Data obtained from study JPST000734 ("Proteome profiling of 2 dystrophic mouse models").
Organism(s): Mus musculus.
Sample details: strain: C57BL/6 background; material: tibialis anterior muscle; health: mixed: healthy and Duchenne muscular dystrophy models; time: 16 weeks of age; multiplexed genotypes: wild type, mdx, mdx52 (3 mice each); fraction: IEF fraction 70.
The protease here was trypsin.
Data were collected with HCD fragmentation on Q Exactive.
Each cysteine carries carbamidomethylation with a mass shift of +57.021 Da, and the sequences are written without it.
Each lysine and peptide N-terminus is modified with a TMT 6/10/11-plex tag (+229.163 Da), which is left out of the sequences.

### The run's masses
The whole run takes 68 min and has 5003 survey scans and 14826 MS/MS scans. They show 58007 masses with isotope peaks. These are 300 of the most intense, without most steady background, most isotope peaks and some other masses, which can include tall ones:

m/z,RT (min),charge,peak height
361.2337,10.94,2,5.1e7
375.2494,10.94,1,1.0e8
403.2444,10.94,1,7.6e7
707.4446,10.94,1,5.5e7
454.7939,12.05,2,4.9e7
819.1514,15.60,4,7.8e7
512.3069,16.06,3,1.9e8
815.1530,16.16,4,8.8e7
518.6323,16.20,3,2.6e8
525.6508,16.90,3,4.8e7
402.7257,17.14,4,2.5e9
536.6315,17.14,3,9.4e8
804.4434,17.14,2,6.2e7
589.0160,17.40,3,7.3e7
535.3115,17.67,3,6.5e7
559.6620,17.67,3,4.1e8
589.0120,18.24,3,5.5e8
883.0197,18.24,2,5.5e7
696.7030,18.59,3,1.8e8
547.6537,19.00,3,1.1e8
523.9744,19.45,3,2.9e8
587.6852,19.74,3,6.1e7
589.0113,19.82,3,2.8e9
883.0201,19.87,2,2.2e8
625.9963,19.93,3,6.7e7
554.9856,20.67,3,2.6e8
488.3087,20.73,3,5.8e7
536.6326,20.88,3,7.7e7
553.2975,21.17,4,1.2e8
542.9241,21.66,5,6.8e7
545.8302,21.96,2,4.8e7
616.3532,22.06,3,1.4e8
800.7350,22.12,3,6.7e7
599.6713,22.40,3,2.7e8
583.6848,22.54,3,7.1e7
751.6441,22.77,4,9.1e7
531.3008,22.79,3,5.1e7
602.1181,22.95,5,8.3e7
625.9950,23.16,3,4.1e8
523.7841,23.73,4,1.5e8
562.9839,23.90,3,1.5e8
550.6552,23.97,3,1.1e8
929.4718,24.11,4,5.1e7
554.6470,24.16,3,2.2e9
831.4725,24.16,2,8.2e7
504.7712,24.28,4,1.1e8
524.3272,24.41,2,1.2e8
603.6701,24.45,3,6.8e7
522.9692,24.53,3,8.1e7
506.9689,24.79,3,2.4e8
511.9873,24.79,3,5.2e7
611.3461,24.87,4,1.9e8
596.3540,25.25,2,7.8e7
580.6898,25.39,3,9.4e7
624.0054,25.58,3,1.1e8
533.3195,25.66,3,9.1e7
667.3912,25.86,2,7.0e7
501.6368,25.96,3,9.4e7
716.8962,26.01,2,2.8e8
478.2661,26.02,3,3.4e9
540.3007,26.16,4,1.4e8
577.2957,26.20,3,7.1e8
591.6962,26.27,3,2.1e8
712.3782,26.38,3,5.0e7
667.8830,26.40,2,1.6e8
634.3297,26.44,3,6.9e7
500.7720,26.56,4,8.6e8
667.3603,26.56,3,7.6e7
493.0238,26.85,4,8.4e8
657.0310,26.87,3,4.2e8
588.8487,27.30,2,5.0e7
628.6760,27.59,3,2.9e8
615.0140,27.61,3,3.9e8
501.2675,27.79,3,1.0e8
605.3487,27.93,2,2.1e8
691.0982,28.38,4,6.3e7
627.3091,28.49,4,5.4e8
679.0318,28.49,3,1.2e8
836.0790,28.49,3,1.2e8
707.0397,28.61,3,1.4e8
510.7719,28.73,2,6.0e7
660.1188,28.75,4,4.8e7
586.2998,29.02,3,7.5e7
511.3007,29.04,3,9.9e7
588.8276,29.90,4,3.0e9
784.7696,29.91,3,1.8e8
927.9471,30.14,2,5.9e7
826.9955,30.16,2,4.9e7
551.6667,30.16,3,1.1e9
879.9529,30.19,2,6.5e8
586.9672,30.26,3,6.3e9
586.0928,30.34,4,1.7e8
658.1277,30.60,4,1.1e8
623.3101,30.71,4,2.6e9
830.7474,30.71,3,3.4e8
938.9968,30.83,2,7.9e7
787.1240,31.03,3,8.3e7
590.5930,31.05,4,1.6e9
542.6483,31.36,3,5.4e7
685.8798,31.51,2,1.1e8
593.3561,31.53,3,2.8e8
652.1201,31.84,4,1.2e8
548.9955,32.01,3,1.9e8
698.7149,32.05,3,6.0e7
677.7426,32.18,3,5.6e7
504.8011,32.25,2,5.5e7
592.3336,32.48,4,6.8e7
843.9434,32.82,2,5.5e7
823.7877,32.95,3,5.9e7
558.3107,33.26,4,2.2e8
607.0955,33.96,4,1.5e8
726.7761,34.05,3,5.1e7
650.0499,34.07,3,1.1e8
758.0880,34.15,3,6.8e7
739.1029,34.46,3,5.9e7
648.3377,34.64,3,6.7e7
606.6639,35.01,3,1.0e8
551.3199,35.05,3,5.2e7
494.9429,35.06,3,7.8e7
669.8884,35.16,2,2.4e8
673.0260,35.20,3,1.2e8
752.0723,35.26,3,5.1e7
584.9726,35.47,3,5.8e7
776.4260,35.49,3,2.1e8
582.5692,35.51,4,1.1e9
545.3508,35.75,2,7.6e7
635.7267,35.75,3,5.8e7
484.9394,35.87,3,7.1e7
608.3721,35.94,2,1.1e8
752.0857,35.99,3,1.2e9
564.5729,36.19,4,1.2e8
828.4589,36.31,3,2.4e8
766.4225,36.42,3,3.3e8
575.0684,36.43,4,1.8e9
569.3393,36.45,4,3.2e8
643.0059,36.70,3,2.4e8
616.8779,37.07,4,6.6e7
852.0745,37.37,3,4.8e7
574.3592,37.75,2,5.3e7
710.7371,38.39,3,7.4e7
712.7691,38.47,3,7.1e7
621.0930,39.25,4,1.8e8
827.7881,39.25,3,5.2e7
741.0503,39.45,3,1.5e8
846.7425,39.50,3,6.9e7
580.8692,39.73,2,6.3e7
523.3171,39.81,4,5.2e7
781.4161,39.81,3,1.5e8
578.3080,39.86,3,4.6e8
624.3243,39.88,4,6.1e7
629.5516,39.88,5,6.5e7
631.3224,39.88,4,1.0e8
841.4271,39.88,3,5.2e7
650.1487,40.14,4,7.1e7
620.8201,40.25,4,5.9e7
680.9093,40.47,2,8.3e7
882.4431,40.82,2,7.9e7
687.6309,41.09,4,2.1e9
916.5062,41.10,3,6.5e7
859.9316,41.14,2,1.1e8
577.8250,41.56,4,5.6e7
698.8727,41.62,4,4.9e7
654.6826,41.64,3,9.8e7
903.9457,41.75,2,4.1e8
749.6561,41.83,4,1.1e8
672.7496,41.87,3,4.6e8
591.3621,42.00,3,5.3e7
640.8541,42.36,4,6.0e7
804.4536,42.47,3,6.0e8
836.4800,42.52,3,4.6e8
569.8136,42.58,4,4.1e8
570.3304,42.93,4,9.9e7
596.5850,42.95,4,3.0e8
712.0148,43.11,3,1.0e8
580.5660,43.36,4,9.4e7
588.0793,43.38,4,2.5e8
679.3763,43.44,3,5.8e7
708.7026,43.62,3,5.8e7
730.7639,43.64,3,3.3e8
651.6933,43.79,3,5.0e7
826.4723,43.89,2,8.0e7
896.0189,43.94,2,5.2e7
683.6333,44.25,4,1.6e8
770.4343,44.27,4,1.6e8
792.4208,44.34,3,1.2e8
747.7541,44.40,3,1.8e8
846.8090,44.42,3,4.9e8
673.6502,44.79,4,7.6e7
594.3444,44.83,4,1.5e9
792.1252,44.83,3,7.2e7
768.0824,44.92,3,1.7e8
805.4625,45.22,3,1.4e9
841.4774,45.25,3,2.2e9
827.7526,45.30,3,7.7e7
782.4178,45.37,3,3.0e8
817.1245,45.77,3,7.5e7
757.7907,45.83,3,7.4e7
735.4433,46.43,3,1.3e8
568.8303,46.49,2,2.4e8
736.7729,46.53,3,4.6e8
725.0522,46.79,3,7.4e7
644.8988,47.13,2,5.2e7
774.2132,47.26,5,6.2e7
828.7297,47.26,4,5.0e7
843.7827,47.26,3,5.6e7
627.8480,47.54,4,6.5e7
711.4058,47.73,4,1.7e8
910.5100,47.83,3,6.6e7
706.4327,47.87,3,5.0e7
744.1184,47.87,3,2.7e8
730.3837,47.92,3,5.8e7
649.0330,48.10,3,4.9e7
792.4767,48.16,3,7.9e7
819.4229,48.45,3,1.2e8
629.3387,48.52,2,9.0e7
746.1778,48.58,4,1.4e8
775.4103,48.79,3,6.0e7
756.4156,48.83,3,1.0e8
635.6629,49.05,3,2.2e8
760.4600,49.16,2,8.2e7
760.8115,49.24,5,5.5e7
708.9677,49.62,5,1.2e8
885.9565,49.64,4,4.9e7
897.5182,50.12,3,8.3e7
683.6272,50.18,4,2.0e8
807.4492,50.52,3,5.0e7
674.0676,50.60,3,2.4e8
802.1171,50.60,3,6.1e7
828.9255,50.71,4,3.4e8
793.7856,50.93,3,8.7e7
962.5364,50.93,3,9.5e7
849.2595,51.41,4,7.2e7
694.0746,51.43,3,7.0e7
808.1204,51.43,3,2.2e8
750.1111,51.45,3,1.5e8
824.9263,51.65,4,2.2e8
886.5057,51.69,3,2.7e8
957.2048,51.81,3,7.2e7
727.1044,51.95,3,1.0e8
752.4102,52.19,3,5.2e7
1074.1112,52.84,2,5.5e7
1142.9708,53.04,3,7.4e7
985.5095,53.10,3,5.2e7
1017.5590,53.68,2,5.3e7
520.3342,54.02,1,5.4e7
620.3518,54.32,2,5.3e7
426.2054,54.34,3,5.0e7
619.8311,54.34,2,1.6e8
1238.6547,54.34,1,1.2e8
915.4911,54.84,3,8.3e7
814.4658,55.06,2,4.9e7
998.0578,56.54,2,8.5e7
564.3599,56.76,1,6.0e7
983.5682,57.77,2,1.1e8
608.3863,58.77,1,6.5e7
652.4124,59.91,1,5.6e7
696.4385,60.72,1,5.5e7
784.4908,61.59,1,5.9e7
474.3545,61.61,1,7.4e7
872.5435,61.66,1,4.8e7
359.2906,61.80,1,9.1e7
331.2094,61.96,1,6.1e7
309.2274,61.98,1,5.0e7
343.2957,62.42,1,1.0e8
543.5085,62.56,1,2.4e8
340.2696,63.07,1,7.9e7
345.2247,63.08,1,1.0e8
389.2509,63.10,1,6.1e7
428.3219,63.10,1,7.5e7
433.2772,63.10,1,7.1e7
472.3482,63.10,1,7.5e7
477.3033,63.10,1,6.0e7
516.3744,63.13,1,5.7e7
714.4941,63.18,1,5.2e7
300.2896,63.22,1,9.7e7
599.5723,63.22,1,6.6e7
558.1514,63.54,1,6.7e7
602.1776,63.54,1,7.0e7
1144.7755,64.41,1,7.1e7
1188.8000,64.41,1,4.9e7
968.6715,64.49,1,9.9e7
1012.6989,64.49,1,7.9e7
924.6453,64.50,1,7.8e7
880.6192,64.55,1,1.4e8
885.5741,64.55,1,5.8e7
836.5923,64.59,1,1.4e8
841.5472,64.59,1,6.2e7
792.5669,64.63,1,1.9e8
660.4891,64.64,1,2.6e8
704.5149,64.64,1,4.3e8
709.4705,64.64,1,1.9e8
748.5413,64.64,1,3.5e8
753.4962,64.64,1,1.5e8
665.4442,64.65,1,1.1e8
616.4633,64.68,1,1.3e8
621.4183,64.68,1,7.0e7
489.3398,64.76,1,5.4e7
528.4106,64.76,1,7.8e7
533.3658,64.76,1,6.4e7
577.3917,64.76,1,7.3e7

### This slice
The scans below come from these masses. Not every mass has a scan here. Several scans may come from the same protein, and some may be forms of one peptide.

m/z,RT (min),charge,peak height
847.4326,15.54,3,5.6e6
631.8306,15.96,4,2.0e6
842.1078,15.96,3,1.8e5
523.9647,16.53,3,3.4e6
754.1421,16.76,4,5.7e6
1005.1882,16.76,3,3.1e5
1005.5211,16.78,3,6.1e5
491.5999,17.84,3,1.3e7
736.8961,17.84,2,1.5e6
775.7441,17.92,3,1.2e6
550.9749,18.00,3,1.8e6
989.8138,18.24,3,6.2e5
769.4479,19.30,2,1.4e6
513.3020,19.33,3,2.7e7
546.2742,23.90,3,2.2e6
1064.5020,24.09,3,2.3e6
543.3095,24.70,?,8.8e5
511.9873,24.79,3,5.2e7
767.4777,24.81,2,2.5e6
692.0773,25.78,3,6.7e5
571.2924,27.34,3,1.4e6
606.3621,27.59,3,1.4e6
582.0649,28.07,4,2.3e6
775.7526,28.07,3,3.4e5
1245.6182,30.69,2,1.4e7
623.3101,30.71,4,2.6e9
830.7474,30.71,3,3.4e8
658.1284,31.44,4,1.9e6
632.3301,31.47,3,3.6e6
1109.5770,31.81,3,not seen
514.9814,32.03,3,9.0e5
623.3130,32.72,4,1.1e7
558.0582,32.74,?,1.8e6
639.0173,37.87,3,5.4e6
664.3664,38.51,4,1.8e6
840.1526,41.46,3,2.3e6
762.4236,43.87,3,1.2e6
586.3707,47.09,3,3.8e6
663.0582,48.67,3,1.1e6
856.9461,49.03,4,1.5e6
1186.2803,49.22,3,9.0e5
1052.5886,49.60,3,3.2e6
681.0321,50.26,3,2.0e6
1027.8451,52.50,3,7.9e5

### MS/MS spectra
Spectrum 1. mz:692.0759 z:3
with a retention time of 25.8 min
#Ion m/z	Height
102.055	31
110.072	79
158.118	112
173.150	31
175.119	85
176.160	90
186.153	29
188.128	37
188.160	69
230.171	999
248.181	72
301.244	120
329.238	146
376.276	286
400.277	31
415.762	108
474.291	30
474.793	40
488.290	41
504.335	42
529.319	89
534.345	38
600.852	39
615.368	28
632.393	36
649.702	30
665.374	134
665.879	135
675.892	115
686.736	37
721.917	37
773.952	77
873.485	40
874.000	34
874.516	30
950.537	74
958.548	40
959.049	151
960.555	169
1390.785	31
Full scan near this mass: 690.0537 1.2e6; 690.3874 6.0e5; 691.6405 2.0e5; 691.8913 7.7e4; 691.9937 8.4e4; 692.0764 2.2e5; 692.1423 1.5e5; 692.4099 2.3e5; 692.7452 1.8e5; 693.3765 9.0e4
Annotated peaks: 102.055 (imm(E)) | 230.171 (tag ion) | 301.244 (a1) | 329.238 (b1) | 376.276 (y1) | 400.277 (b2) | 504.335 (y2) | 529.319 (b3) | 600.852 (b7 2+) | 615.368 (y3-NH3) | 632.393 (y3) | 665.374 (b8 2+) | 665.879 (b8 2+ M+1) | 721.917 (b9 2+) | 873.485 (y11 2+) | 874.516 (y5)
Peptide: VAEGKQEEIQQK
P(correct): 99%

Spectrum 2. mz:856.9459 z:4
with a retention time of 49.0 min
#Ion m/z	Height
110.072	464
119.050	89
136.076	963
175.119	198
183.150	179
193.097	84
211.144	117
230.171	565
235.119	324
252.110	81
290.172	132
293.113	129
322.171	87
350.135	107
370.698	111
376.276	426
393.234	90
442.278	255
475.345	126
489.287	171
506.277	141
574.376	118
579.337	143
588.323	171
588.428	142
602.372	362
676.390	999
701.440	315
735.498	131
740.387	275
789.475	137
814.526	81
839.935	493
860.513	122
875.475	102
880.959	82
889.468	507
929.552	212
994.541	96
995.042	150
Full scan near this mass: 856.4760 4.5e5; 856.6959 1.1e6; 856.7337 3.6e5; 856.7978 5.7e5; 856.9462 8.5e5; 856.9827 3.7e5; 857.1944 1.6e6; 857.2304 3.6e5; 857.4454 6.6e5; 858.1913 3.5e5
Annotated peaks: 110.072 (imm(H)) | 136.076 (imm(Y)) | 175.119 (y1) | 230.171 (tag ion) | 290.172 (y5-CH4SO 2+) | 322.171 (y5 2+) | 350.135 (internal YEG) | 370.698 (y6 2+) | 442.278 (y4-CH4SO) | 489.287 (b3) | 506.277 (y4) | 574.376 (a4) | 579.337 (y5-CH4SO) | 602.372 (b4) | 676.390 (y6-CH4SO) | 701.440 (b5) | 740.387 (y6) | 789.475 (y7-CH4SO) | 814.526 (b6) | 860.513 (y8-CH4SO) | 880.959 (b16-H2O 2+) | 929.552 (b7)
Peptide: TTGIVLDSGDGVTHN(-nh3)VPIYEGYALPHAIM(ox)R
P(correct): 30%

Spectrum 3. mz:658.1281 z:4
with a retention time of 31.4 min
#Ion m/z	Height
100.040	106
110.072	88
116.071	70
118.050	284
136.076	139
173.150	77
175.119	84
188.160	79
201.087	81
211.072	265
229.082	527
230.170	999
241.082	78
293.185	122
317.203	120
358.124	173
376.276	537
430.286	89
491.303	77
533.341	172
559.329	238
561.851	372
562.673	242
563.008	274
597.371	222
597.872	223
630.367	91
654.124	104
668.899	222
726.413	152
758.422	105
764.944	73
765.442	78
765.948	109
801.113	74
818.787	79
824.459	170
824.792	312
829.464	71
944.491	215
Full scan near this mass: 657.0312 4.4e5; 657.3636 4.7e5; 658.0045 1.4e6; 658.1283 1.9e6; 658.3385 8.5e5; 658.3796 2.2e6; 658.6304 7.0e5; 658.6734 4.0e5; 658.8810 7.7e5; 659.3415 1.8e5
Annotated peaks: 136.076 (imm(Y)) | 230.170 (tag ion) | 317.203 (b1) | 376.276 (y1) | 430.286 (b2) | 491.303 (y2) | 559.329 (b3) | 562.673 (y8 3+) | 563.008 (y8 3+ M+1) | 630.367 (b4) | 758.422 (b5) | 829.464 (b6) | 944.491 (b7)
Peptide: SLEAQADKYSTKEDK
P(correct): 99%

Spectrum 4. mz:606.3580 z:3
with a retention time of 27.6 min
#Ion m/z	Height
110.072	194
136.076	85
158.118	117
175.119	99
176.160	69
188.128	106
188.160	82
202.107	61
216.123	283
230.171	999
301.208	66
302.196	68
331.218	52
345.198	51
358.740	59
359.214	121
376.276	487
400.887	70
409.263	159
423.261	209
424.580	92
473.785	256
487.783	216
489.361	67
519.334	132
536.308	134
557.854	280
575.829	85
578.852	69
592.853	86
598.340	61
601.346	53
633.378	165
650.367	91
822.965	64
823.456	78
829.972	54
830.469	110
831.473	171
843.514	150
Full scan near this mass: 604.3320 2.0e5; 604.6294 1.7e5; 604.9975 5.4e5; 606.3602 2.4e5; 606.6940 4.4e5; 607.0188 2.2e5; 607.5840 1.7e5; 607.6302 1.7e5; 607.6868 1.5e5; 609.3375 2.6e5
Annotated peaks: 230.171 (tag ion) | 331.218 (a1) | 358.740 (b2 2+) | 359.214 (b1) | 376.276 (y1) | 423.261 (b3 2+) | 487.783 (b4 2+) | 519.334 (y2) | 536.308 (b5 2+) | 592.853 (b6 2+) | 633.378 (y3) | 843.514 (y5)
Peptide: EKEEPLNE(me)K
P(correct): 90%

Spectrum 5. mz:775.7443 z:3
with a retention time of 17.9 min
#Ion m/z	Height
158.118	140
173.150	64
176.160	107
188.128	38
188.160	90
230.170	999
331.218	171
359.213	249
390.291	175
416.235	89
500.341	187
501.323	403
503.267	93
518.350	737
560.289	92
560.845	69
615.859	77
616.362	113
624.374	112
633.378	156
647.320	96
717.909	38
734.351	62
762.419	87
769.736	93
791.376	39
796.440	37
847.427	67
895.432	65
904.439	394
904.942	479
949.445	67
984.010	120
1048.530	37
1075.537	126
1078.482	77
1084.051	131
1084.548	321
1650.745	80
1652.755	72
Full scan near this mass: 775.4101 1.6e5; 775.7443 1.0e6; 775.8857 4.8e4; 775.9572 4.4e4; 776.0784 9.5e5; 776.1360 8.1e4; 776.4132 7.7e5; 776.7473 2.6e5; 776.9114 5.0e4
Annotated peaks: nothing assigned
Peptide: unidentified

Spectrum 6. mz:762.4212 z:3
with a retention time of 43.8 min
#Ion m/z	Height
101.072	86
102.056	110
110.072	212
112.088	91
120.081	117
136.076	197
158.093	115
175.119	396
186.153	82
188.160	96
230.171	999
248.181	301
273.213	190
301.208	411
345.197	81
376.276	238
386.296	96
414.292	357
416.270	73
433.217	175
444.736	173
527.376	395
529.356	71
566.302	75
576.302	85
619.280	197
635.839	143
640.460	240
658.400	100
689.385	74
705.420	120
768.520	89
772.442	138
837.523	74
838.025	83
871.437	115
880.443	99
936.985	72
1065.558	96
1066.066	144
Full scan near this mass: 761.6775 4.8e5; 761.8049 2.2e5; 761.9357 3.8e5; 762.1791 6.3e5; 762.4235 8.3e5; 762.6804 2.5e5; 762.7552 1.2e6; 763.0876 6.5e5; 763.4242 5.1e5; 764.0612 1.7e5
Annotated peaks: 101.072 (imm(Q)) | 102.056 (imm(E)) | 112.088 (imm(R-NH3)) | 158.093 (y1-NH3) | 175.119 (y1) | 230.171 (tag ion) | 273.213 (a1) | 301.208 (b1) | 386.296 (a2) | 414.292 (b2) | 433.217 (y4) | 444.736 (y8 2+) | 527.376 (b3) | 619.280 (y6) | 640.460 (b4) | 768.520 (b5) | 871.437 (y8-NH3)
Peptide: ALLLQGSNEIELRGEGNSR
P(correct): 99%

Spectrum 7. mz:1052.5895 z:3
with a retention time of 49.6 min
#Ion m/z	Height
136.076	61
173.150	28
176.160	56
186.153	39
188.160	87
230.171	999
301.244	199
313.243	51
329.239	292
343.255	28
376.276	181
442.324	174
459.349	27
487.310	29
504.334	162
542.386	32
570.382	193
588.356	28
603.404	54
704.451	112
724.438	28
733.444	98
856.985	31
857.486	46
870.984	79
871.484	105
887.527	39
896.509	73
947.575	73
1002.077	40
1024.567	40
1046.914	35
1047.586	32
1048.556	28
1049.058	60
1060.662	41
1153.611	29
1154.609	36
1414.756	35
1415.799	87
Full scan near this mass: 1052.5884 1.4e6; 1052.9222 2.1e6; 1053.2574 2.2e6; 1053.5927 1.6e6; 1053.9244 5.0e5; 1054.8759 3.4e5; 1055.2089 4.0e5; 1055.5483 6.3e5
Annotated peaks: 136.076 (imm(Y)) | 230.171 (tag ion) | 301.244 (a1) | 329.239 (b1) | 376.276 (y1) | 442.324 (b2) | 487.310 (y2-NH3) | 504.334 (y2) | 542.386 (a3) | 570.382 (b3) | 588.356 (internal SE(me)K) | 603.404 (y3) | 704.451 (y4) | 733.444 (b4) | 870.984 (b10 2+) | 871.484 (b10 2+ M+1) | 896.509 (b5) | 947.575 (y7) | 1002.077 (y14 2+) | 1024.567 (b6) | 1046.914 (parent-NH3 3+) | 1048.556 (b13 2+) | 1049.058 (b13 2+ M+1) | 1060.662 (y8) | 1153.611 (b7) | 1154.609 (b7 M+1) | 1415.799 (y11)
Peptide: VLQYYQESE(me)KPEELGSVTVQK
P(correct): 85%

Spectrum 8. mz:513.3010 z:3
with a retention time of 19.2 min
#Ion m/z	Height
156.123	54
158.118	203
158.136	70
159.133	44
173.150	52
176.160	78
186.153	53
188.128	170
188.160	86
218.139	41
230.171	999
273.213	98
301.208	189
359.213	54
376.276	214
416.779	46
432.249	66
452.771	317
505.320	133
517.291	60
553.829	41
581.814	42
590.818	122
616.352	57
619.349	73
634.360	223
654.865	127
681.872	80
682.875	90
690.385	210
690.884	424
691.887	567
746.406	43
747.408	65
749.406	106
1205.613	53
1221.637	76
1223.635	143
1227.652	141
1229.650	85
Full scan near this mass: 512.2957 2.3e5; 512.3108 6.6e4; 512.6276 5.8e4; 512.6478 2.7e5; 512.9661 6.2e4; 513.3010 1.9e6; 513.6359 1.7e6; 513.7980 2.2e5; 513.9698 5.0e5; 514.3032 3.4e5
Annotated peaks: 230.171 (tag ion) | 273.213 (a1) | 301.208 (b1) | 376.276 (y1) | 432.249 (b2) | 452.771 (b4 2+) | 505.320 (y2) | 517.291 (b5 2+) | 553.829 (y5 2+) | 581.814 (b6 2+) | 616.352 (y3-H2O) | 619.349 (y6 2+) | 634.360 (y3)
Peptide: AMKDEEK
P(correct): 99%

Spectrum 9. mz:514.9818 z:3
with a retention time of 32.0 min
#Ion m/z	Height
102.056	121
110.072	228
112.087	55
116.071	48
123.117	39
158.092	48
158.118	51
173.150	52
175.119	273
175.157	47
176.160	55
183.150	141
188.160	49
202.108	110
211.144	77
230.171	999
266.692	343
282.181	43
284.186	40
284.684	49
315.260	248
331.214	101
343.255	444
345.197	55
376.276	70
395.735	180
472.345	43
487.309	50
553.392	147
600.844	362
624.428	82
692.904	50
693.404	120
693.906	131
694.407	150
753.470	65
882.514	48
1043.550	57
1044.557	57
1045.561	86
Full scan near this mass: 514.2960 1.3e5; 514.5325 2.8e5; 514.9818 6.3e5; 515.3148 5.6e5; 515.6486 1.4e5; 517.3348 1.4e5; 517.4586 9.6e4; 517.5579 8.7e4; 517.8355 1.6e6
Annotated peaks: 102.056 (imm(E)) | 112.087 (imm(R-NH3)) | 158.092 (y1-NH3) | 175.119 (y1) | 183.150 (internal PL-CO) | 211.144 (internal PL) | 230.171 (tag ion) | 266.692 (y2 2+) | 282.181 (internal PLA) | 315.260 (a1) | 331.214 (y3 2+) | 343.255 (b1) | 395.735 (y4 2+) | 487.309 (internal EK) | 553.392 (b3) | 600.844 (y8 2+) | 624.428 (b4) | 753.470 (b5) | 882.514 (b6)
Peptide: LPLAEEEKR
P(correct): 99%

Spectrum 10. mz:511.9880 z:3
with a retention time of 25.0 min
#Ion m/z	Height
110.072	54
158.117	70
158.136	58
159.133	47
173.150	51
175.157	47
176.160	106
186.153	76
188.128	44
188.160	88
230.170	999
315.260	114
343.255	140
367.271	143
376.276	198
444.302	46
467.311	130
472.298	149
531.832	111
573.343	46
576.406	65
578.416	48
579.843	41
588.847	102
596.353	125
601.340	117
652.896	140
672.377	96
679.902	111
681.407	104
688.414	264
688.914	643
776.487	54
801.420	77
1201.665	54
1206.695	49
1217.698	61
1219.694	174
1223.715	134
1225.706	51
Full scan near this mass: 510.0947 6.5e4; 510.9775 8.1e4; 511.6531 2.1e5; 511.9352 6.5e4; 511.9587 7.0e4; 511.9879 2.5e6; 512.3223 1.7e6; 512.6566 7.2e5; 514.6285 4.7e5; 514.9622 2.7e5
Annotated peaks: 230.170 (tag ion) | 315.260 (a1) | 343.255 (b1) | 367.271 (y2 2+) | 376.276 (y1) | 444.302 (a2) | 467.311 (y4 2+) | 472.298 (b2) | 531.832 (y5 2+) | 573.343 (a3) | 579.843 (b6 2+) | 596.353 (y6 2+) | 601.340 (b3) | 672.377 (b4) | 801.420 (b5)
Peptide: LEQ(deam)AEKK
P(correct): 99%

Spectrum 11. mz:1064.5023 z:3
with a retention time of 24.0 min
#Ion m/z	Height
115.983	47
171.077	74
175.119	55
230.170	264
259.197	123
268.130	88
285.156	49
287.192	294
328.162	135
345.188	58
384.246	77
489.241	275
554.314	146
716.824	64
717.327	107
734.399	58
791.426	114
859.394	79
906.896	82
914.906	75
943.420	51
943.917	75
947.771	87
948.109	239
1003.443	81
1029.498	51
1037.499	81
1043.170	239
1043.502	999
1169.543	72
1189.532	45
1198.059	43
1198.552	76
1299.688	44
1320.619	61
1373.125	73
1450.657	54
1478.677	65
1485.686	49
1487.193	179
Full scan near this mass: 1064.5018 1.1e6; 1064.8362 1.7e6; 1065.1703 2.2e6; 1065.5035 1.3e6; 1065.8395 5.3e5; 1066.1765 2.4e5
Annotated peaks: 175.119 (y1) | 230.170 (tag ion) | 259.197 (a1) | 268.130 (internal PP(ox)G) | 287.192 (b1) | 328.162 (y3-NH3) | 345.188 (y3) | 384.246 (b2) | 489.241 (y5) | 554.314 (b4) | 716.824 (y15 2+) | 717.327 (y15 2+ M+1) | 734.399 (b6-CH4SO) | 791.426 (b7-CH4SO) | 859.394 (y9) | 914.906 (y19 2+) | 943.420 (y20 2+) | 943.917 (y20 2+ M+1) | 1003.443 (y11) | 1043.170 (parent-CH4SO 3+) | 1299.688 (b13-CH4SO)
Peptide: GPP(ox)GPM(ox)GPP(ox)GLAGPP(ox)GESGREGSP(ox)GAEGSP(ox)GR
P(correct): 35%

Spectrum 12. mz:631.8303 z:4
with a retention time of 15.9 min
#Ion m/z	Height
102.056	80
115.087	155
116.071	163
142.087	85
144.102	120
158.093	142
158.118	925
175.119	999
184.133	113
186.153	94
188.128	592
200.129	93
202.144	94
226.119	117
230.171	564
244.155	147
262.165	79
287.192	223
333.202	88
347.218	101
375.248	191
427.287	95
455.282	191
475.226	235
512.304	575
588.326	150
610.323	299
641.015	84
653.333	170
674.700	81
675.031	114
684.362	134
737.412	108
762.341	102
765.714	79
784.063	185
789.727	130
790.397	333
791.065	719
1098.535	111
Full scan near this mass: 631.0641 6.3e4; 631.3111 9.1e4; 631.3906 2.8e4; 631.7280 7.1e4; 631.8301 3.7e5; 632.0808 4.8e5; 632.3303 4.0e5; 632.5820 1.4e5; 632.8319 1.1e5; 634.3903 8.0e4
Annotated peaks: 102.056 (imm(E)) | 158.093 (y1-NH3) | 175.119 (y1) | 226.119 (internal PAG) | 230.171 (tag ion) | 287.192 (b1) | 427.287 (a3) | 455.282 (b3) | 475.226 (y4) | 512.304 (b4) | 588.326 (b14 3+) | 610.323 (b11 2+) | 641.015 (b16 3+) | 653.333 (y10 2+) | 737.412 (b6) | 762.341 (y7) | 784.063 (b20 3+)
Peptide: GPAGPQGPRGDKGETGEQGDR
P(correct): 90%

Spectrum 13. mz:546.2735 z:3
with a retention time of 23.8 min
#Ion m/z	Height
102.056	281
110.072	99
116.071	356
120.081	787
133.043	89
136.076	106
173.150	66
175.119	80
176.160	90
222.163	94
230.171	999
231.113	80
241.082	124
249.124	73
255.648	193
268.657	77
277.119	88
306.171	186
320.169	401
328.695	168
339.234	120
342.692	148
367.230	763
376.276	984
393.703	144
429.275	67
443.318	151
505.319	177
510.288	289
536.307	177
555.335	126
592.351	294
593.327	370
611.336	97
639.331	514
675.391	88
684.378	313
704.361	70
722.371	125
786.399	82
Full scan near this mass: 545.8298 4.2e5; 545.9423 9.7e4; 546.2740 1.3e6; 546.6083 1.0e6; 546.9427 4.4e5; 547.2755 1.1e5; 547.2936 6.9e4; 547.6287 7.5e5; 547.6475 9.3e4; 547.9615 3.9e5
Annotated peaks: 102.056 (imm(E)) | 110.072 (imm(H)) | 120.081 (imm(F)) | 133.043 (imm(C(cam))) | 230.171 (tag ion) | 249.124 (internal EF-CO) | 255.648 (b2 2+) | 268.657 (y2 2+) | 277.119 (internal EF) | 320.169 (b3 2+) | 339.234 (a1) | 367.230 (b1) | 376.276 (y1) | 393.703 (b4 2+) | 510.288 (b2) | 536.307 (y2) | 593.327 (y3) | 611.336 (a3) | 639.331 (b3) | 704.361 (y4-H2O) | 722.371 (y4) | 786.399 (b4)
Peptide: HE(me)EFEEGCK
P(correct): 90%

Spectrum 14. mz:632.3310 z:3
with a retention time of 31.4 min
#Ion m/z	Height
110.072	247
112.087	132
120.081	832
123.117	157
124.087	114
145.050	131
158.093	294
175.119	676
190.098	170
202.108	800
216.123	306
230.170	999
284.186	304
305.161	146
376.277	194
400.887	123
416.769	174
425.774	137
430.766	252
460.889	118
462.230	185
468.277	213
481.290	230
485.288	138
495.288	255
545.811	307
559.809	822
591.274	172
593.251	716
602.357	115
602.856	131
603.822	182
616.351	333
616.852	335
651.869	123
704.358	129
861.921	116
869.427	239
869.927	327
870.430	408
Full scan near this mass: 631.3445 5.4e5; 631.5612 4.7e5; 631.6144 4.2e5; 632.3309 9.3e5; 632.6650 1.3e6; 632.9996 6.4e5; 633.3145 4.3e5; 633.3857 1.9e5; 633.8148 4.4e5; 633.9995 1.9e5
Annotated peaks: 112.087 (imm(R-NH3)) | 120.081 (imm(F)) | 158.093 (y1-NH3) | 175.119 (y1) | 230.170 (tag ion) | 305.161 (y2-NH3) | 430.766 (b4 2+) | 495.288 (b5 2+) | 559.809 (b6 2+) | 593.251 (y4) | 616.351 (b7 2+) | 616.852 (b7 2+ M+1) | 651.869 (b8 2+)
Peptide: GKSEEELAE(-h2o)CFR
P(correct): 90%

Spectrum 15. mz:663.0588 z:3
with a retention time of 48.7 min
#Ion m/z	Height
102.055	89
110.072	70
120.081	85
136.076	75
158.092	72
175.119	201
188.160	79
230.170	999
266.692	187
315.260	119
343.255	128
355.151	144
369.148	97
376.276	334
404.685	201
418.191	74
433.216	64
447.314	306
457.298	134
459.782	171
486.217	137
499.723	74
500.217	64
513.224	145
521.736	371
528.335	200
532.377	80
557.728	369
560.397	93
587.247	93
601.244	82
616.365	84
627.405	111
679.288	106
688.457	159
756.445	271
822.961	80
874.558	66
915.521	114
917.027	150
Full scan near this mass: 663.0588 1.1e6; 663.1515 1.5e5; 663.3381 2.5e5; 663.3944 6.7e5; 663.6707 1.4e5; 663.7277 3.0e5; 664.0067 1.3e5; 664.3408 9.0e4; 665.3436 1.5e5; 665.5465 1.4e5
Annotated peaks: 102.055 (imm(E)) | 158.092 (y1-NH3) | 175.119 (y1) | 230.170 (tag ion) | 266.692 (y2 2+) | 315.260 (a1) | 343.255 (b1) | 457.298 (b2) | 459.782 (y6 2+) | 528.335 (b3) | 532.377 (y2) | 616.365 (y9 2+) | 627.405 (b4) | 756.445 (b5) | 822.961 (y13 2+)
Peptide: INAVELAEGSLEKR
P(correct): 99%

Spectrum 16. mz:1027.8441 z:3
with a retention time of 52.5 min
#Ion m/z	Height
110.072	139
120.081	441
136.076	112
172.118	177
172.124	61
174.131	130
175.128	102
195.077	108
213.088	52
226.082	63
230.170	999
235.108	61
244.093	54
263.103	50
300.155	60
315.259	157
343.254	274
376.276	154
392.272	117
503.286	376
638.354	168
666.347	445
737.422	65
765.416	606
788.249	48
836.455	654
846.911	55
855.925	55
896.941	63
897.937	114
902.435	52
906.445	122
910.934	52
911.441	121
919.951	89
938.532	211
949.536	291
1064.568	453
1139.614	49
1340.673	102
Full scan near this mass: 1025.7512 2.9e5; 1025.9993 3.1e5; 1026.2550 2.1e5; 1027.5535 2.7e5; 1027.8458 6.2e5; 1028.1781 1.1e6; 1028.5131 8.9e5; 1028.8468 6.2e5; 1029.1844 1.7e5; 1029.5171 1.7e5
Annotated peaks: 120.081 (imm(F)) | 136.076 (imm(Y)) | 226.082 (internal EN-H2O) | 230.170 (tag ion) | 235.108 (internal DF-CO) | 244.093 (internal EN) | 263.103 (internal DF) | 300.155 (internal ALD) | 315.259 (a1) | 343.254 (b1) | 503.286 (b2) | 638.354 (a3) | 666.347 (b3) | 737.422 (a4) | 765.416 (b4) | 836.455 (b5) | 949.536 (b6) | 1064.568 (b7) | 1340.673 (b9)
Peptide: LCYVALDFENEMATAASSSSLEKS
P(correct): 90%

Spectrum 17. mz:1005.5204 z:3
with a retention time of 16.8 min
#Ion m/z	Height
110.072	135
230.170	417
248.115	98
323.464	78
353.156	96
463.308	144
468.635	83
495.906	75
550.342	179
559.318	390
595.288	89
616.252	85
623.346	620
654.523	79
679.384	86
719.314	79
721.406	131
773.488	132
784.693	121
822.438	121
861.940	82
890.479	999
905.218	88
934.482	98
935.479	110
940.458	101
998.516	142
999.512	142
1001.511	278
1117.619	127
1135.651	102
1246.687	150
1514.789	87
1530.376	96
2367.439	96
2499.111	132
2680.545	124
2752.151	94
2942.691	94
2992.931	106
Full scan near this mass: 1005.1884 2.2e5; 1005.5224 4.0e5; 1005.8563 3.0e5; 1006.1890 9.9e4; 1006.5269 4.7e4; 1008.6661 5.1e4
Annotated peaks: 110.072 (imm(H)) | 230.170 (tag ion) | 353.156 (internal SHQ) | 463.308 (y2) | 550.342 (y3) | 559.318 (b6 2+) | 623.346 (b7 2+) | 679.384 (y4) | 721.406 (b9 2+) | 773.488 (b3) | 822.438 (b11 2+) | 890.479 (y6) | 934.482 (b13 2+) | 940.458 (y15-NH3 2+) | 998.516 (b14 2+) | 999.512 (parent-NH3 3+) | 1001.511 (y7-NH3) | 1117.619 (b6)
Peptide: GKESQEQPVSDSHQQPNESSK isolated at M+1
P(correct): 98%

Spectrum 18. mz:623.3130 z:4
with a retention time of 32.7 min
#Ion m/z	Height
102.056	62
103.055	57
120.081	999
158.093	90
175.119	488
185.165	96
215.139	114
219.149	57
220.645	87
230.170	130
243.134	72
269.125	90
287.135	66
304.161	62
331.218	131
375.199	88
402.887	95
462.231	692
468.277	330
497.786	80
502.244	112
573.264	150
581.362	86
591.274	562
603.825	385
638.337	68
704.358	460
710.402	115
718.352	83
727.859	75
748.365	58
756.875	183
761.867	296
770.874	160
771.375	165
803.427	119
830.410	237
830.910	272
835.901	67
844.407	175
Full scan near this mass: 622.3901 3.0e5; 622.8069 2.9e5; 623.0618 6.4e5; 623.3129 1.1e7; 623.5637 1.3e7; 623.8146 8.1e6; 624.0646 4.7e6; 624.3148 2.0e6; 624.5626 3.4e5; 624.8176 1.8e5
Annotated peaks: 102.056 (imm(E)) | 120.081 (imm(F)) | 158.093 (y1-NH3) | 175.119 (y1) | 215.139 (internal IE-CO) | 230.170 (tag ion) | 243.134 (internal IE) | 287.135 (y2-NH3) | 304.161 (y2) | 331.218 (b1) | 375.199 (y3) | 402.887 (b8 3+) | 462.231 (y4) | 468.277 (b2) | 497.786 (b6 2+) | 573.264 (y5-H2O) | 581.362 (b3) | 591.274 (y5) | 603.825 (b8 2+) | 704.358 (y6) | 710.402 (b4) | 718.352 (b10-H2O 2+) | 761.867 (b11-H2O 2+) | 770.874 (b11 2+) | 771.375 (b11 2+ M+1) | 803.427 (y7) | 835.901 (b12-NH3 2+) | 844.407 (b12 2+)
Peptide: THIEQRPDCSSFVIESAER
P(correct): 99%

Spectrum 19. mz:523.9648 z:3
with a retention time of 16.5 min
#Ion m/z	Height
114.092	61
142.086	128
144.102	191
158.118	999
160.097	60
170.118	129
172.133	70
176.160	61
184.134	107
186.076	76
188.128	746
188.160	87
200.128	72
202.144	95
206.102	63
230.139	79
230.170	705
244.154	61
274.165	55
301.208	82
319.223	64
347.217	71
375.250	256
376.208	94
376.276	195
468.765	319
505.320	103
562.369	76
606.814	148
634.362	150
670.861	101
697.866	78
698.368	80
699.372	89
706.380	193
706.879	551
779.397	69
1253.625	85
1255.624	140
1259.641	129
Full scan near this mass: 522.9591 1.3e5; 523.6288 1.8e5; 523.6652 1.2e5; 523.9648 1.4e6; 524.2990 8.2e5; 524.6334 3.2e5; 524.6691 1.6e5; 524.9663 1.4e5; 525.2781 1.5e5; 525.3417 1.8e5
Annotated peaks: 230.170 (tag ion) | 244.154 (y2-H2O 2+) | 301.208 (b1) | 376.276 (y1) | 468.765 (b4 2+) | 505.320 (y2) | 634.362 (y3)
Peptide: AM(diox)KDEEK
P(correct): 40%

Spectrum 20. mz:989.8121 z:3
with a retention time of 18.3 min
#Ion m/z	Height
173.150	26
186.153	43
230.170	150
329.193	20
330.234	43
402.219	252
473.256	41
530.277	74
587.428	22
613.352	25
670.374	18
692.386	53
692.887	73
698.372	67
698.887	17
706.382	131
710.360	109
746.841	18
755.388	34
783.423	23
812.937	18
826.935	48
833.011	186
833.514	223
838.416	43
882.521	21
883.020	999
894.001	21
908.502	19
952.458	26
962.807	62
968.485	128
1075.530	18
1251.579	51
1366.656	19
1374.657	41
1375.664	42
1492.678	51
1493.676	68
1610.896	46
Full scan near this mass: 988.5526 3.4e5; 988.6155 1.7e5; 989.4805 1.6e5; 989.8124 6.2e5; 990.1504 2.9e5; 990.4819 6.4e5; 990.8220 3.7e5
Annotated peaks: 230.170 (tag ion) | 329.193 (y3) | 402.219 (b2) | 473.256 (b3) | 530.277 (b4) | 613.352 (b9 2+) | 670.374 (a6) | 698.372 (b6) | 706.382 (b11 2+) | 710.360 (y7-CH4SO) | 755.388 (b7) | 783.423 (b13 2+) | 826.935 (b14 2+) | 838.416 (y9-CH4SO) | 952.458 (y10-CH4SO) | 968.485 (parent-CH4SO 3+) | 1251.579 (y13-CH4SO) | 1492.678 (y16-CH4SO) | 1493.676 (y16-CH4SO M+1)
Peptide: GDAGPAGP(ox)KGEPGSP(ox)GENGAP(ox)GQM(ox)GPR
P(correct): 35%

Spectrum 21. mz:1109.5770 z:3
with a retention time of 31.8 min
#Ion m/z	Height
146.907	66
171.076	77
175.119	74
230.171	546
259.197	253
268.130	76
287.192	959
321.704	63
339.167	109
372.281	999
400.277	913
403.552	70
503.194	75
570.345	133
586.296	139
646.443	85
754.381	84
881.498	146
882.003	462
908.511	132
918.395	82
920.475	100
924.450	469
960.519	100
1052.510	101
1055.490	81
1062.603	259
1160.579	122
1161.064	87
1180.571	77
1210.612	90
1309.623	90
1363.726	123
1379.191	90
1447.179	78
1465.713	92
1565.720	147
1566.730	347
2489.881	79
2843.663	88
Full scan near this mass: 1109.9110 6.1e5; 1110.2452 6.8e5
Annotated peaks: 171.076 (internal P(ox)G) | 175.119 (y1) | 230.171 (tag ion) | 259.197 (a1) | 268.130 (internal P(ox)GP) | 287.192 (b1) | 339.167 (internal PP(ox)GA) | 372.281 (a2) | 400.277 (b2) | 570.345 (b4) | 586.296 (y6) | 754.381 (y8) | 881.498 (b15 2+) | 908.511 (b8) | 924.450 (y10) | 1052.510 (y12) | 1160.579 (y24 2+) | 1180.571 (y13) | 1379.191 (y29 2+) | 1565.720 (y18)
Peptide: GLP(ox)GPP(ox)GAVGPAGKDGEAGAQGAP(ox)GPAGPAGER
P(correct): 35%

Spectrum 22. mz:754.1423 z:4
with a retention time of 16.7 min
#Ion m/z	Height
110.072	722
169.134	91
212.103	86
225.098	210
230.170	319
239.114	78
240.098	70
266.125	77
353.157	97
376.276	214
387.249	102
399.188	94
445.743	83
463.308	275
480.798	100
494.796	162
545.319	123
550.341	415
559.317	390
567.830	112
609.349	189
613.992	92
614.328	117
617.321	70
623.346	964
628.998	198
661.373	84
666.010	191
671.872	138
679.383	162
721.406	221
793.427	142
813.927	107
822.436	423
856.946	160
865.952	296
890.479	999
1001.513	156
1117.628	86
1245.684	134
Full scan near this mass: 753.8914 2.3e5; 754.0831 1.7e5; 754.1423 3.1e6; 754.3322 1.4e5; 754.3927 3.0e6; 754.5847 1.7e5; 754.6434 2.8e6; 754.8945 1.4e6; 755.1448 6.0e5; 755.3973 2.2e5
Annotated peaks: 110.072 (imm(H)) | 212.103 (internal PN) | 225.098 (internal SH) | 230.170 (tag ion) | 266.125 (internal HQ) | 353.157 (internal SHQ) | 376.276 (y1) | 387.249 (b3 2+) | 399.188 (internal PVSD) | 445.743 (y6 2+) | 463.308 (y2) | 494.796 (b5 2+) | 550.341 (y3) | 559.317 (b6 2+) | 623.346 (b7 2+) | 661.373 (y4-H2O) | 666.010 (b14 3+) | 671.872 (b8 2+) | 679.383 (y4) | 721.406 (b9 2+) | 793.427 (y5) | 813.927 (b11-NH3 2+) | 822.436 (b11 2+) | 856.946 (b12-H2O 2+) | 865.952 (b12 2+) | 890.479 (y6) | 1001.513 (y7-NH3) | 1117.628 (b6) | 1245.684 (b7)
Peptide: GKESQEQPVSDSHQQPNESSK
P(correct): 99%

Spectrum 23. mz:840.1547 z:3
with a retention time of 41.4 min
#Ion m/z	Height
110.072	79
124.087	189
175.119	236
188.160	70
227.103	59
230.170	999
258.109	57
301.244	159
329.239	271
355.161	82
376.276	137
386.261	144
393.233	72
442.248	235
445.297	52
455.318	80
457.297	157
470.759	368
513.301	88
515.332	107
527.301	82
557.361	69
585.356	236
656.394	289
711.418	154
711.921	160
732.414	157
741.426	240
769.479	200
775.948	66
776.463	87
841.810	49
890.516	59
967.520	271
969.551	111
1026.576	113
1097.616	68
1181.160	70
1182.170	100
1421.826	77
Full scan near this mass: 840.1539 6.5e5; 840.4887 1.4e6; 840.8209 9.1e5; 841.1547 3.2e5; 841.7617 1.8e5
Annotated peaks: 175.119 (y1) | 227.103 (internal PE) | 230.170 (tag ion) | 258.109 (internal EQ) | 301.244 (a1) | 329.239 (b1) | 355.161 (internal PEQ) | 455.318 (internal PK) | 457.297 (b2) | 515.332 (y4) | 557.361 (a3) | 585.356 (b3) | 656.394 (b4) | 711.418 (y10 2+) | 711.921 (y10 2+ M+1) | 741.426 (y6) | 769.479 (b5) | 776.463 (b11 2+) | 967.520 (y8) | 969.551 (b7) | 1026.576 (b8) | 1097.616 (b9) | 1421.826 (y10)
Peptide: VQQALAEGAPKPEPEQVIR
P(correct): 99%

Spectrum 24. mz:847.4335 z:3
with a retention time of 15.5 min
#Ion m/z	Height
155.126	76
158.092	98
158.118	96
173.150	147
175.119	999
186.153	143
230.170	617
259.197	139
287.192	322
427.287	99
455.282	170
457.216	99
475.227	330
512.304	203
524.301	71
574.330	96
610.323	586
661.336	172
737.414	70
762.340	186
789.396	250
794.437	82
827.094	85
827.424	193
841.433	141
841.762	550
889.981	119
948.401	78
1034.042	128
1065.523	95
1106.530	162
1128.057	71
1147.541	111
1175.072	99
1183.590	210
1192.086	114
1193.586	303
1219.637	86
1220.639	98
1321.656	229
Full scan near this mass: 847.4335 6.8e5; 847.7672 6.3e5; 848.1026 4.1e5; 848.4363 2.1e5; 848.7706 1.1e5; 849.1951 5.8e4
Annotated peaks: nothing assigned
Peptide: no reliable match

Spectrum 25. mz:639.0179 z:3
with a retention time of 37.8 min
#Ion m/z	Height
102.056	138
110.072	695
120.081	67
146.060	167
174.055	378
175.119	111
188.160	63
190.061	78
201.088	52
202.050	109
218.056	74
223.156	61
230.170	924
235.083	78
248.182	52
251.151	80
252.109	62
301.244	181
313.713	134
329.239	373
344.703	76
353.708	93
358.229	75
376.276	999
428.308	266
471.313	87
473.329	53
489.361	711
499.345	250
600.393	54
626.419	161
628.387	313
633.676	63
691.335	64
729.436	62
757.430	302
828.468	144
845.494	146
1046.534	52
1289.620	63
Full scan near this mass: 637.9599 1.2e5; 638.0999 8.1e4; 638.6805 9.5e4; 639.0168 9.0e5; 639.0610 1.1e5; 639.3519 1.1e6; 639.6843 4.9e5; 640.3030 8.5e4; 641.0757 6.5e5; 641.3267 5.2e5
Annotated peaks: 102.056 (imm(E)) | 110.072 (imm(H)) | 201.088 (internal AE) | 223.156 (internal HL-CO) | 230.170 (tag ion) | 251.151 (internal HL) | 252.109 (internal NH) | 301.244 (a1) | 313.713 (y3 2+) | 329.239 (b1) | 376.276 (y1) | 428.308 (b2) | 489.361 (y2) | 499.345 (b3) | 600.393 (a4) | 626.419 (y3) | 628.387 (b4) | 729.436 (a5) | 757.430 (b5) | 828.468 (b6) | 1046.534 (b7) | 1289.620 (b9)
Peptide: VVAEEAW(diox)ENHLK
P(correct): 90%

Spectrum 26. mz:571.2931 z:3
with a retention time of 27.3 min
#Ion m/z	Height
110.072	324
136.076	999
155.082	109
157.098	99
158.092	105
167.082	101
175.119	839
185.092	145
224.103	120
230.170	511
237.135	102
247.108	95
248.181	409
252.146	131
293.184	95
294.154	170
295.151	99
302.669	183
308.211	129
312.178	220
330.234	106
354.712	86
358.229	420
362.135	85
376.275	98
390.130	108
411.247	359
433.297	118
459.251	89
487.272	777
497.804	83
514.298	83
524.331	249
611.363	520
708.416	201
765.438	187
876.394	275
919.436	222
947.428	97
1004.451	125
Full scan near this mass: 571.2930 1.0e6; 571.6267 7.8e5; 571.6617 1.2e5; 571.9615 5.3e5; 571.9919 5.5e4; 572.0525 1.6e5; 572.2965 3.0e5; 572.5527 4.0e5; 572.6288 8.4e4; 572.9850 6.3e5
Annotated peaks: 110.072 (imm(H)) | 136.076 (imm(Y)) | 155.082 (internal GP) | 157.098 (internal PS-CO) | 158.092 (y1-NH3) | 167.082 (internal PS-H2O) | 175.119 (y1) | 185.092 (internal PS) | 230.170 (tag ion) | 237.135 (internal VH) | 295.151 (y2-NH3) | 312.178 (y2) | 330.234 (a1) | 354.712 (y6 2+) | 358.229 (b1) | 390.130 (internal EYD(-h2o)) | 411.247 (y3) | 487.272 (b2) | 524.331 (y4) | 611.363 (y5) | 708.416 (y6) | 765.438 (y7) | 876.394 (b5) | 919.436 (a6) | 947.428 (b6) | 1004.451 (b7)
Peptide: QEYD(-h2o)EAGPSIVHR
P(correct): 80%
Competing matches: QEYDE(-h2o)AGPSIVHR - 10%

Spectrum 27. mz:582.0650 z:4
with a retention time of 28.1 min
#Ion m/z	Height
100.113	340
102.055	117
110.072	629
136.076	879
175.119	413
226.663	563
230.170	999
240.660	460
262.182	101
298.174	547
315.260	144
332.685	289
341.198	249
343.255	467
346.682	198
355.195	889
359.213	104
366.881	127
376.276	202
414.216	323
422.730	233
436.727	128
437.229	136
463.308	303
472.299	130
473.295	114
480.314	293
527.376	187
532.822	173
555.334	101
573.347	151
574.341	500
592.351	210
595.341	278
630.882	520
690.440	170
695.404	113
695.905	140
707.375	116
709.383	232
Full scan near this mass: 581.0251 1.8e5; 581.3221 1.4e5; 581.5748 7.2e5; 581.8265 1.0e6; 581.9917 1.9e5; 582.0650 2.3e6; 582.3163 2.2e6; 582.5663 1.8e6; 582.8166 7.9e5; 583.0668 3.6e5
Annotated peaks: 102.055 (imm(E)) | 110.072 (imm(H)) | 136.076 (imm(Y)) | 230.170 (tag ion) | 240.660 (b2 2+) | 298.174 (b3 2+) | 315.260 (a1) | 343.255 (b1) | 346.682 (b4-NH3 2+) | 355.195 (b4 2+) | 376.276 (y1) | 436.727 (b5 2+) | 437.229 (b5 2+ M+1) | 463.308 (y2) | 473.295 (internal KD) | 480.314 (b2) | 532.822 (y5 2+) | 574.341 (y3-H2O) | 592.351 (y3) | 595.341 (b3) | 707.375 (y4) | 709.383 (b4)
Peptide: LHDNYELM(ox)KDESK
P(correct): 99%

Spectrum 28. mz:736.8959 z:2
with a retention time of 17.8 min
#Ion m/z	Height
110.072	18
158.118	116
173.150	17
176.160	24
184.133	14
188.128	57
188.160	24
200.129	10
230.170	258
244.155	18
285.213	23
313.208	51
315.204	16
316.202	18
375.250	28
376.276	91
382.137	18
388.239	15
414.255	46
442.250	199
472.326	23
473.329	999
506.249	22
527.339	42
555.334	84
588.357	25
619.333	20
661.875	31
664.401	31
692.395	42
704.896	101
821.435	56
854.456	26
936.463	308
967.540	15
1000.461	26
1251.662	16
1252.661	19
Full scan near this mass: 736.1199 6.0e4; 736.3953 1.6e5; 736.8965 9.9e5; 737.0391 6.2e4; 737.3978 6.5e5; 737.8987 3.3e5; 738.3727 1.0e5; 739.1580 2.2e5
Annotated peaks: 110.072 (imm(H)) | 230.170 (tag ion) | 376.276 (y1) | 382.137 (internal HED) | 442.250 (b2-CH4SO) | 473.329 (y2) | 506.249 (b2) | 555.334 (b3-CH4SO) | 588.357 (y3) | 619.333 (b3) | 692.395 (b4-CH4SO) | 704.896 (parent-CH4SO 2+) | 821.435 (b5-CH4SO) | 854.456 (y5) | 936.463 (b6-CH4SO) | 967.540 (y6) | 1000.461 (b6)
Peptide: M(ox)EIHEDPK
P(correct): 99%

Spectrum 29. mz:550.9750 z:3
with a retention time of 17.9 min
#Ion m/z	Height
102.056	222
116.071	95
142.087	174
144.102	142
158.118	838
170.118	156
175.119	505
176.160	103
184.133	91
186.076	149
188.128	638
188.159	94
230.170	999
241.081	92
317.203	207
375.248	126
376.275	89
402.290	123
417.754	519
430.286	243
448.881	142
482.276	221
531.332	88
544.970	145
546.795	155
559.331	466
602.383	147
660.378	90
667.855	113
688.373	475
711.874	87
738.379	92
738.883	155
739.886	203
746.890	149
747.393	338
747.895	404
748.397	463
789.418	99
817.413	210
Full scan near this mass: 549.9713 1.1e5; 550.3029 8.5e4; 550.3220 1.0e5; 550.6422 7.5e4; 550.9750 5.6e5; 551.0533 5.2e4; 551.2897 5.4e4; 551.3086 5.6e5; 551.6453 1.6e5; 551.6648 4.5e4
Annotated peaks: 102.056 (imm(E)) | 175.119 (y1) | 230.170 (tag ion) | 317.203 (b1) | 402.290 (a2) | 417.754 (y5 2+) | 430.286 (b2) | 482.276 (y6 2+) | 531.332 (a3) | 544.970 (parent-H2O 3+) | 546.795 (y7 2+) | 559.331 (b3) | 602.383 (y3-NH3) | 660.378 (a4) | 667.855 (y9 2+) | 688.373 (b4) | 789.418 (a5) | 817.413 (b5)
Peptide: SLEEESQSKR
P(correct): 99%

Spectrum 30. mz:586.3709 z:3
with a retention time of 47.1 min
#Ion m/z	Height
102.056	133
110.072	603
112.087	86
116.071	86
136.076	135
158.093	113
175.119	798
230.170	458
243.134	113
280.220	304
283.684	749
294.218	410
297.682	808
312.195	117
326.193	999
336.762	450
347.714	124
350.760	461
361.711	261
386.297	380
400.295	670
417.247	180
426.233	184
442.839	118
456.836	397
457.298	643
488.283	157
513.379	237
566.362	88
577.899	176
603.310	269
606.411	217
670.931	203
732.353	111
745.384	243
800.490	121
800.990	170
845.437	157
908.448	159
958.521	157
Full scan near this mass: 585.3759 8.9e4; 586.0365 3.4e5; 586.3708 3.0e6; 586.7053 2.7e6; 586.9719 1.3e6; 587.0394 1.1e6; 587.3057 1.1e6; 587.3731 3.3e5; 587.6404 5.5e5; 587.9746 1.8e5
Annotated peaks: 102.056 (imm(E)) | 112.087 (imm(R-NH3)) | 158.093 (y1-NH3) | 175.119 (y1) | 230.170 (tag ion) | 294.218 (b1 2+) | 350.760 (b2 2+) | 400.295 (b3 2+) | 417.247 (y3) | 456.836 (b4 2+) | 513.379 (b5 2+) | 577.899 (b6 2+) | 603.310 (y5) | 606.411 (b7 2+) | 670.931 (b8 2+) | 732.353 (y6) | 845.437 (y7) | 958.521 (y8)
Peptide: KLVILEGELER
P(correct): 99%
Probably co-isolated: IGGHGAEYGAEALER, 3+, precursor 586.97. Ions: 457.298 (b3) | 488.283 (y4) | 745.384 (y7) | 908.448 (y8)

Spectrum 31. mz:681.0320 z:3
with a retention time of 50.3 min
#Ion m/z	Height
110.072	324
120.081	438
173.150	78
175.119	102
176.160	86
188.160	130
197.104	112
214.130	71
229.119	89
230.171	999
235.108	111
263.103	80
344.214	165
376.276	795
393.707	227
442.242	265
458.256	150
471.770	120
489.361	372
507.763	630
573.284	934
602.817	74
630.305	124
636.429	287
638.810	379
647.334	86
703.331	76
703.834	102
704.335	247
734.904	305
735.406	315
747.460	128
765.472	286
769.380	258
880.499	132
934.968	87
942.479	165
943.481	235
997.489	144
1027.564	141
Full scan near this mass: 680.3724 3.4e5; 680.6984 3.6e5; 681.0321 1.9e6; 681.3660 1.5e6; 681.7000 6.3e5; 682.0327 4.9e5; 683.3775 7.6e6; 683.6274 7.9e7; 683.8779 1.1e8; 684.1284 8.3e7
Annotated peaks: 120.081 (imm(F)) | 214.130 (internal GR) | 229.119 (internal ID) | 230.171 (tag ion) | 235.108 (internal DF-CO) | 263.103 (internal DF) | 344.214 (b1) | 376.276 (y1) | 393.707 (b5 2+) | 442.242 (internal DGRI) | 458.256 (b2) | 489.361 (y2) | 507.763 (b7 2+) | 573.284 (b3) | 630.305 (b4) | 636.429 (y3) | 638.810 (b9 2+) | 703.331 (b10 2+) | 703.834 (b10 2+ M+1) | 734.904 (y10 2+) | 735.406 (y10 2+ M+1) | 747.460 (y4-H2O) | 765.472 (y4) | 769.380 (b5-NH3) | 880.499 (y5) | 997.489 (b7-NH3) | 1027.564 (y6)
Peptide: NNDGRIDFDEFLK
P(correct): 99%

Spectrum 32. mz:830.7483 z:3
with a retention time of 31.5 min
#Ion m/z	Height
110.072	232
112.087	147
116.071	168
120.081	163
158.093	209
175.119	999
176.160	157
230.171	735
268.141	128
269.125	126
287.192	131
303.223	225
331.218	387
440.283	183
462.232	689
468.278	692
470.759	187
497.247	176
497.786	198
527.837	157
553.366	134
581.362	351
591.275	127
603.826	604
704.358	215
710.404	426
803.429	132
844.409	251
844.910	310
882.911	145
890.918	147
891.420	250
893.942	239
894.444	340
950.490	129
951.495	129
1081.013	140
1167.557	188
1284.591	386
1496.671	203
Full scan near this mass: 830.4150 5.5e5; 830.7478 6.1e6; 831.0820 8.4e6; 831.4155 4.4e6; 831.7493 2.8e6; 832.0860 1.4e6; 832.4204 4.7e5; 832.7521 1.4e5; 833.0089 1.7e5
Same neutral mass as scan 18, in a different charge state. Recurring here: scan 18's b6 2+, b8 2+, b12 2+, y1, y4, y5, y6 and y7.
Annotated peaks: 110.072 (imm(H)) | 112.087 (imm(R-NH3)) | 120.081 (imm(F)) | 158.093 (y1-NH3) | 175.119 (y1) | 230.171 (tag ion) | 303.223 (a1) | 331.218 (b1) | 440.283 (a2) | 462.232 (y4) | 468.278 (b2) | 497.247 (internal QRPD) | 497.786 (b6 2+) | 553.366 (a3) | 581.362 (b3) | 591.275 (y5) | 603.826 (b8 2+) | 704.358 (y6) | 710.404 (b4) | 803.429 (y7) | 844.409 (b12 2+) | 844.910 (b12 2+ M+1) | 890.918 (y15 2+) | 891.420 (y15 2+ M+1) | 893.942 (b13 2+) | 894.444 (b13 2+ M+1) | 950.490 (y8) | 951.495 (y8 M+1) | 1284.591 (y11) | 1496.671 (y13)
Peptide: THIEQRPDCSSFVIESAER
P(correct): 99%

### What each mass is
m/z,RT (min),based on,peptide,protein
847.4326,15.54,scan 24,unknown,-
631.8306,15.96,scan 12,GPAGPQGPRGDKGETGEQGDR,Col1a1
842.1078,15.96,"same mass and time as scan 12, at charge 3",GPAGPQGPRGDKGETGEQGDR,Col1a1
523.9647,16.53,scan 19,AM(diox)KDEEK (only a guess),"Tpm2 (or a close relative), if the peptide is right"
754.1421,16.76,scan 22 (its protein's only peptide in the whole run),GKESQEQPVSDSHQQPNESSK,Sparcl1 (rests on one peptide)
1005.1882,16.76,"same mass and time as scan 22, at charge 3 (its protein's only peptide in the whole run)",GKESQEQPVSDSHQQPNESSK,Sparcl1 (rests on one peptide)
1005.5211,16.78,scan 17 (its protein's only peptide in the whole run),GKESQEQPVSDSHQQPNESSK isolated at M+1,Sparcl1 (rests on one peptide)
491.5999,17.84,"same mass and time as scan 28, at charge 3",M(ox)EIHEDPK,Mybpc2
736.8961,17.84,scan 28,M(ox)EIHEDPK,Mybpc2
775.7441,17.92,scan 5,unknown,-
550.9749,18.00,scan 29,SLEEESQSKR,Ppl
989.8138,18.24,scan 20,GDAGPAGP(ox)KGEPGSP(ox)GENGAP(ox)GQM(ox)GPR (only a guess),"Col1a1, if the peptide is right"
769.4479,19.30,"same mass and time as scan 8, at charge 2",AMKDEEK,Tpm2 (or a close relative)
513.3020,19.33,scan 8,AMKDEEK,Tpm2 (or a close relative)
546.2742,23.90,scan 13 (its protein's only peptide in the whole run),HE(me)EFEEGCK,Glod4 (rests on one peptide)
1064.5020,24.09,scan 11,GPP(ox)GPM(ox)GPP(ox)GLAGPP(ox)GESGREGSP(ox)GAEGSP(ox)GR (only a guess),"Col1a1, if the peptide is right"
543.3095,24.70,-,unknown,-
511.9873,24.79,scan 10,LEQ(deam)AEKK,Tpm2
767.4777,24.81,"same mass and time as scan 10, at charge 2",LEQ(deam)AEKK,Tpm2
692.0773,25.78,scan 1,VAEGKQEEIQQK,Slmap
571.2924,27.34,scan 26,QEYD(-h2o)EAGPSIVHR (site uncertain),Acta1 (or a close relative)
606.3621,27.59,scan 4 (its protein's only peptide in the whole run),EKEEPLNE(me)K,Afg3l2 (rests on one peptide)
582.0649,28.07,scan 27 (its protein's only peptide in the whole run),LHDNYELM(ox)KDESK,Bltp2 (rests on one peptide)
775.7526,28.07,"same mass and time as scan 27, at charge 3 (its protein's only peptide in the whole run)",LHDNYELM(ox)KDESK,Bltp2 (rests on one peptide)
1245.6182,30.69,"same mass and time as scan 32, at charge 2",THIEQRPDCSSFVIESAER,Mybpc2
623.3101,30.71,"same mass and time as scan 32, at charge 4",THIEQRPDCSSFVIESAER,Mybpc2
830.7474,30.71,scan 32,THIEQRPDCSSFVIESAER,Mybpc2
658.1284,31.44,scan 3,SLEAQADKYSTKEDK,Tpm2
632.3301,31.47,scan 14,GKSEEELAE(-h2o)CFR,Tnnc2
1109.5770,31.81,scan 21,GLP(ox)GPP(ox)GAVGPAGKDGEAGAQGAP(ox)GPAGPAGER (only a guess),"Col1a1, if the peptide is right"
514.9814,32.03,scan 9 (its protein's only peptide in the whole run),LPLAEEEKR,Irag1 (rests on one peptide)
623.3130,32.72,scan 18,THIEQRPDCSSFVIESAER,Mybpc2
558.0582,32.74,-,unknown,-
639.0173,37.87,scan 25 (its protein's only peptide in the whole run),VVAEEAW(diox)ENHLK,Usp15 (rests on one peptide)
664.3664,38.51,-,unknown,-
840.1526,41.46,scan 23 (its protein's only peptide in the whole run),VQQALAEGAPKPEPEQVIR,Dtx2 (rests on one peptide)
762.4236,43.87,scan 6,ALLLQGSNEIELRGEGNSR,Col1a1
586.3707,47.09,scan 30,KLVILEGELER,Tpm2
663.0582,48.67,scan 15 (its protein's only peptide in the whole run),INAVELAEGSLEKR,Tcp11l1 (rests on one peptide)
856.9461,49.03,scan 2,TTGIVLDSGDGVTHN(-nh3)VPIYEGYALPHAIM(ox)R (only a guess),"Acta1 (or a close relative), if the peptide is right"
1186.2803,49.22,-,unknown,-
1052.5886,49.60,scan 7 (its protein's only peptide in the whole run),VLQYYQESE(me)KPEELGSVTVQK,Mtch2 (rests on one peptide)
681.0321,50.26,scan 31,NNDGRIDFDEFLK,Tnnc2
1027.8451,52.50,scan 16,LCYVALDFENEMATAASSSSLEKS,Acta1 (or a close relative)

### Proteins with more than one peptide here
- Scans 3, 8, 10 and 30: 4 peptides of Tropomyosin beta chain (Tpm2, P58774). These scans cover residues 71-77, 134-140, 168-178 and 206-220 of its 284 residues. 1 of the peptides could also come from a close relative. Scan 19 may belong here too.
- Scans 6 and 12: 2 peptides of Collagen alpha-1(I) chain (Col1a1, P11087). These scans cover residues 1074-1094 and 1376-1394 of its 1453 residues. Scans 11, 20 and 21 may belong here too.
- Scans 14 and 31: 2 peptides of Troponin C, skeletal muscle (Tnnc2, P20801). These scans cover residues 90-101 and 142-154 of its 160 residues.
- Scans 16 and 26: 2 peptides of Actin, alpha skeletal muscle (Acta1, P68134). These scans cover residues 218-241 and 362-374 of its 377 residues. Each could also come from a close relative. Scan 2 may belong here too.
- Scans 18, 28 and 32: 2 peptides of Myosin-binding protein C, fast-type (Mybpc2, Q5XKE0). These scans cover residues 587-605 and 1081-1088 of its 1136 residues.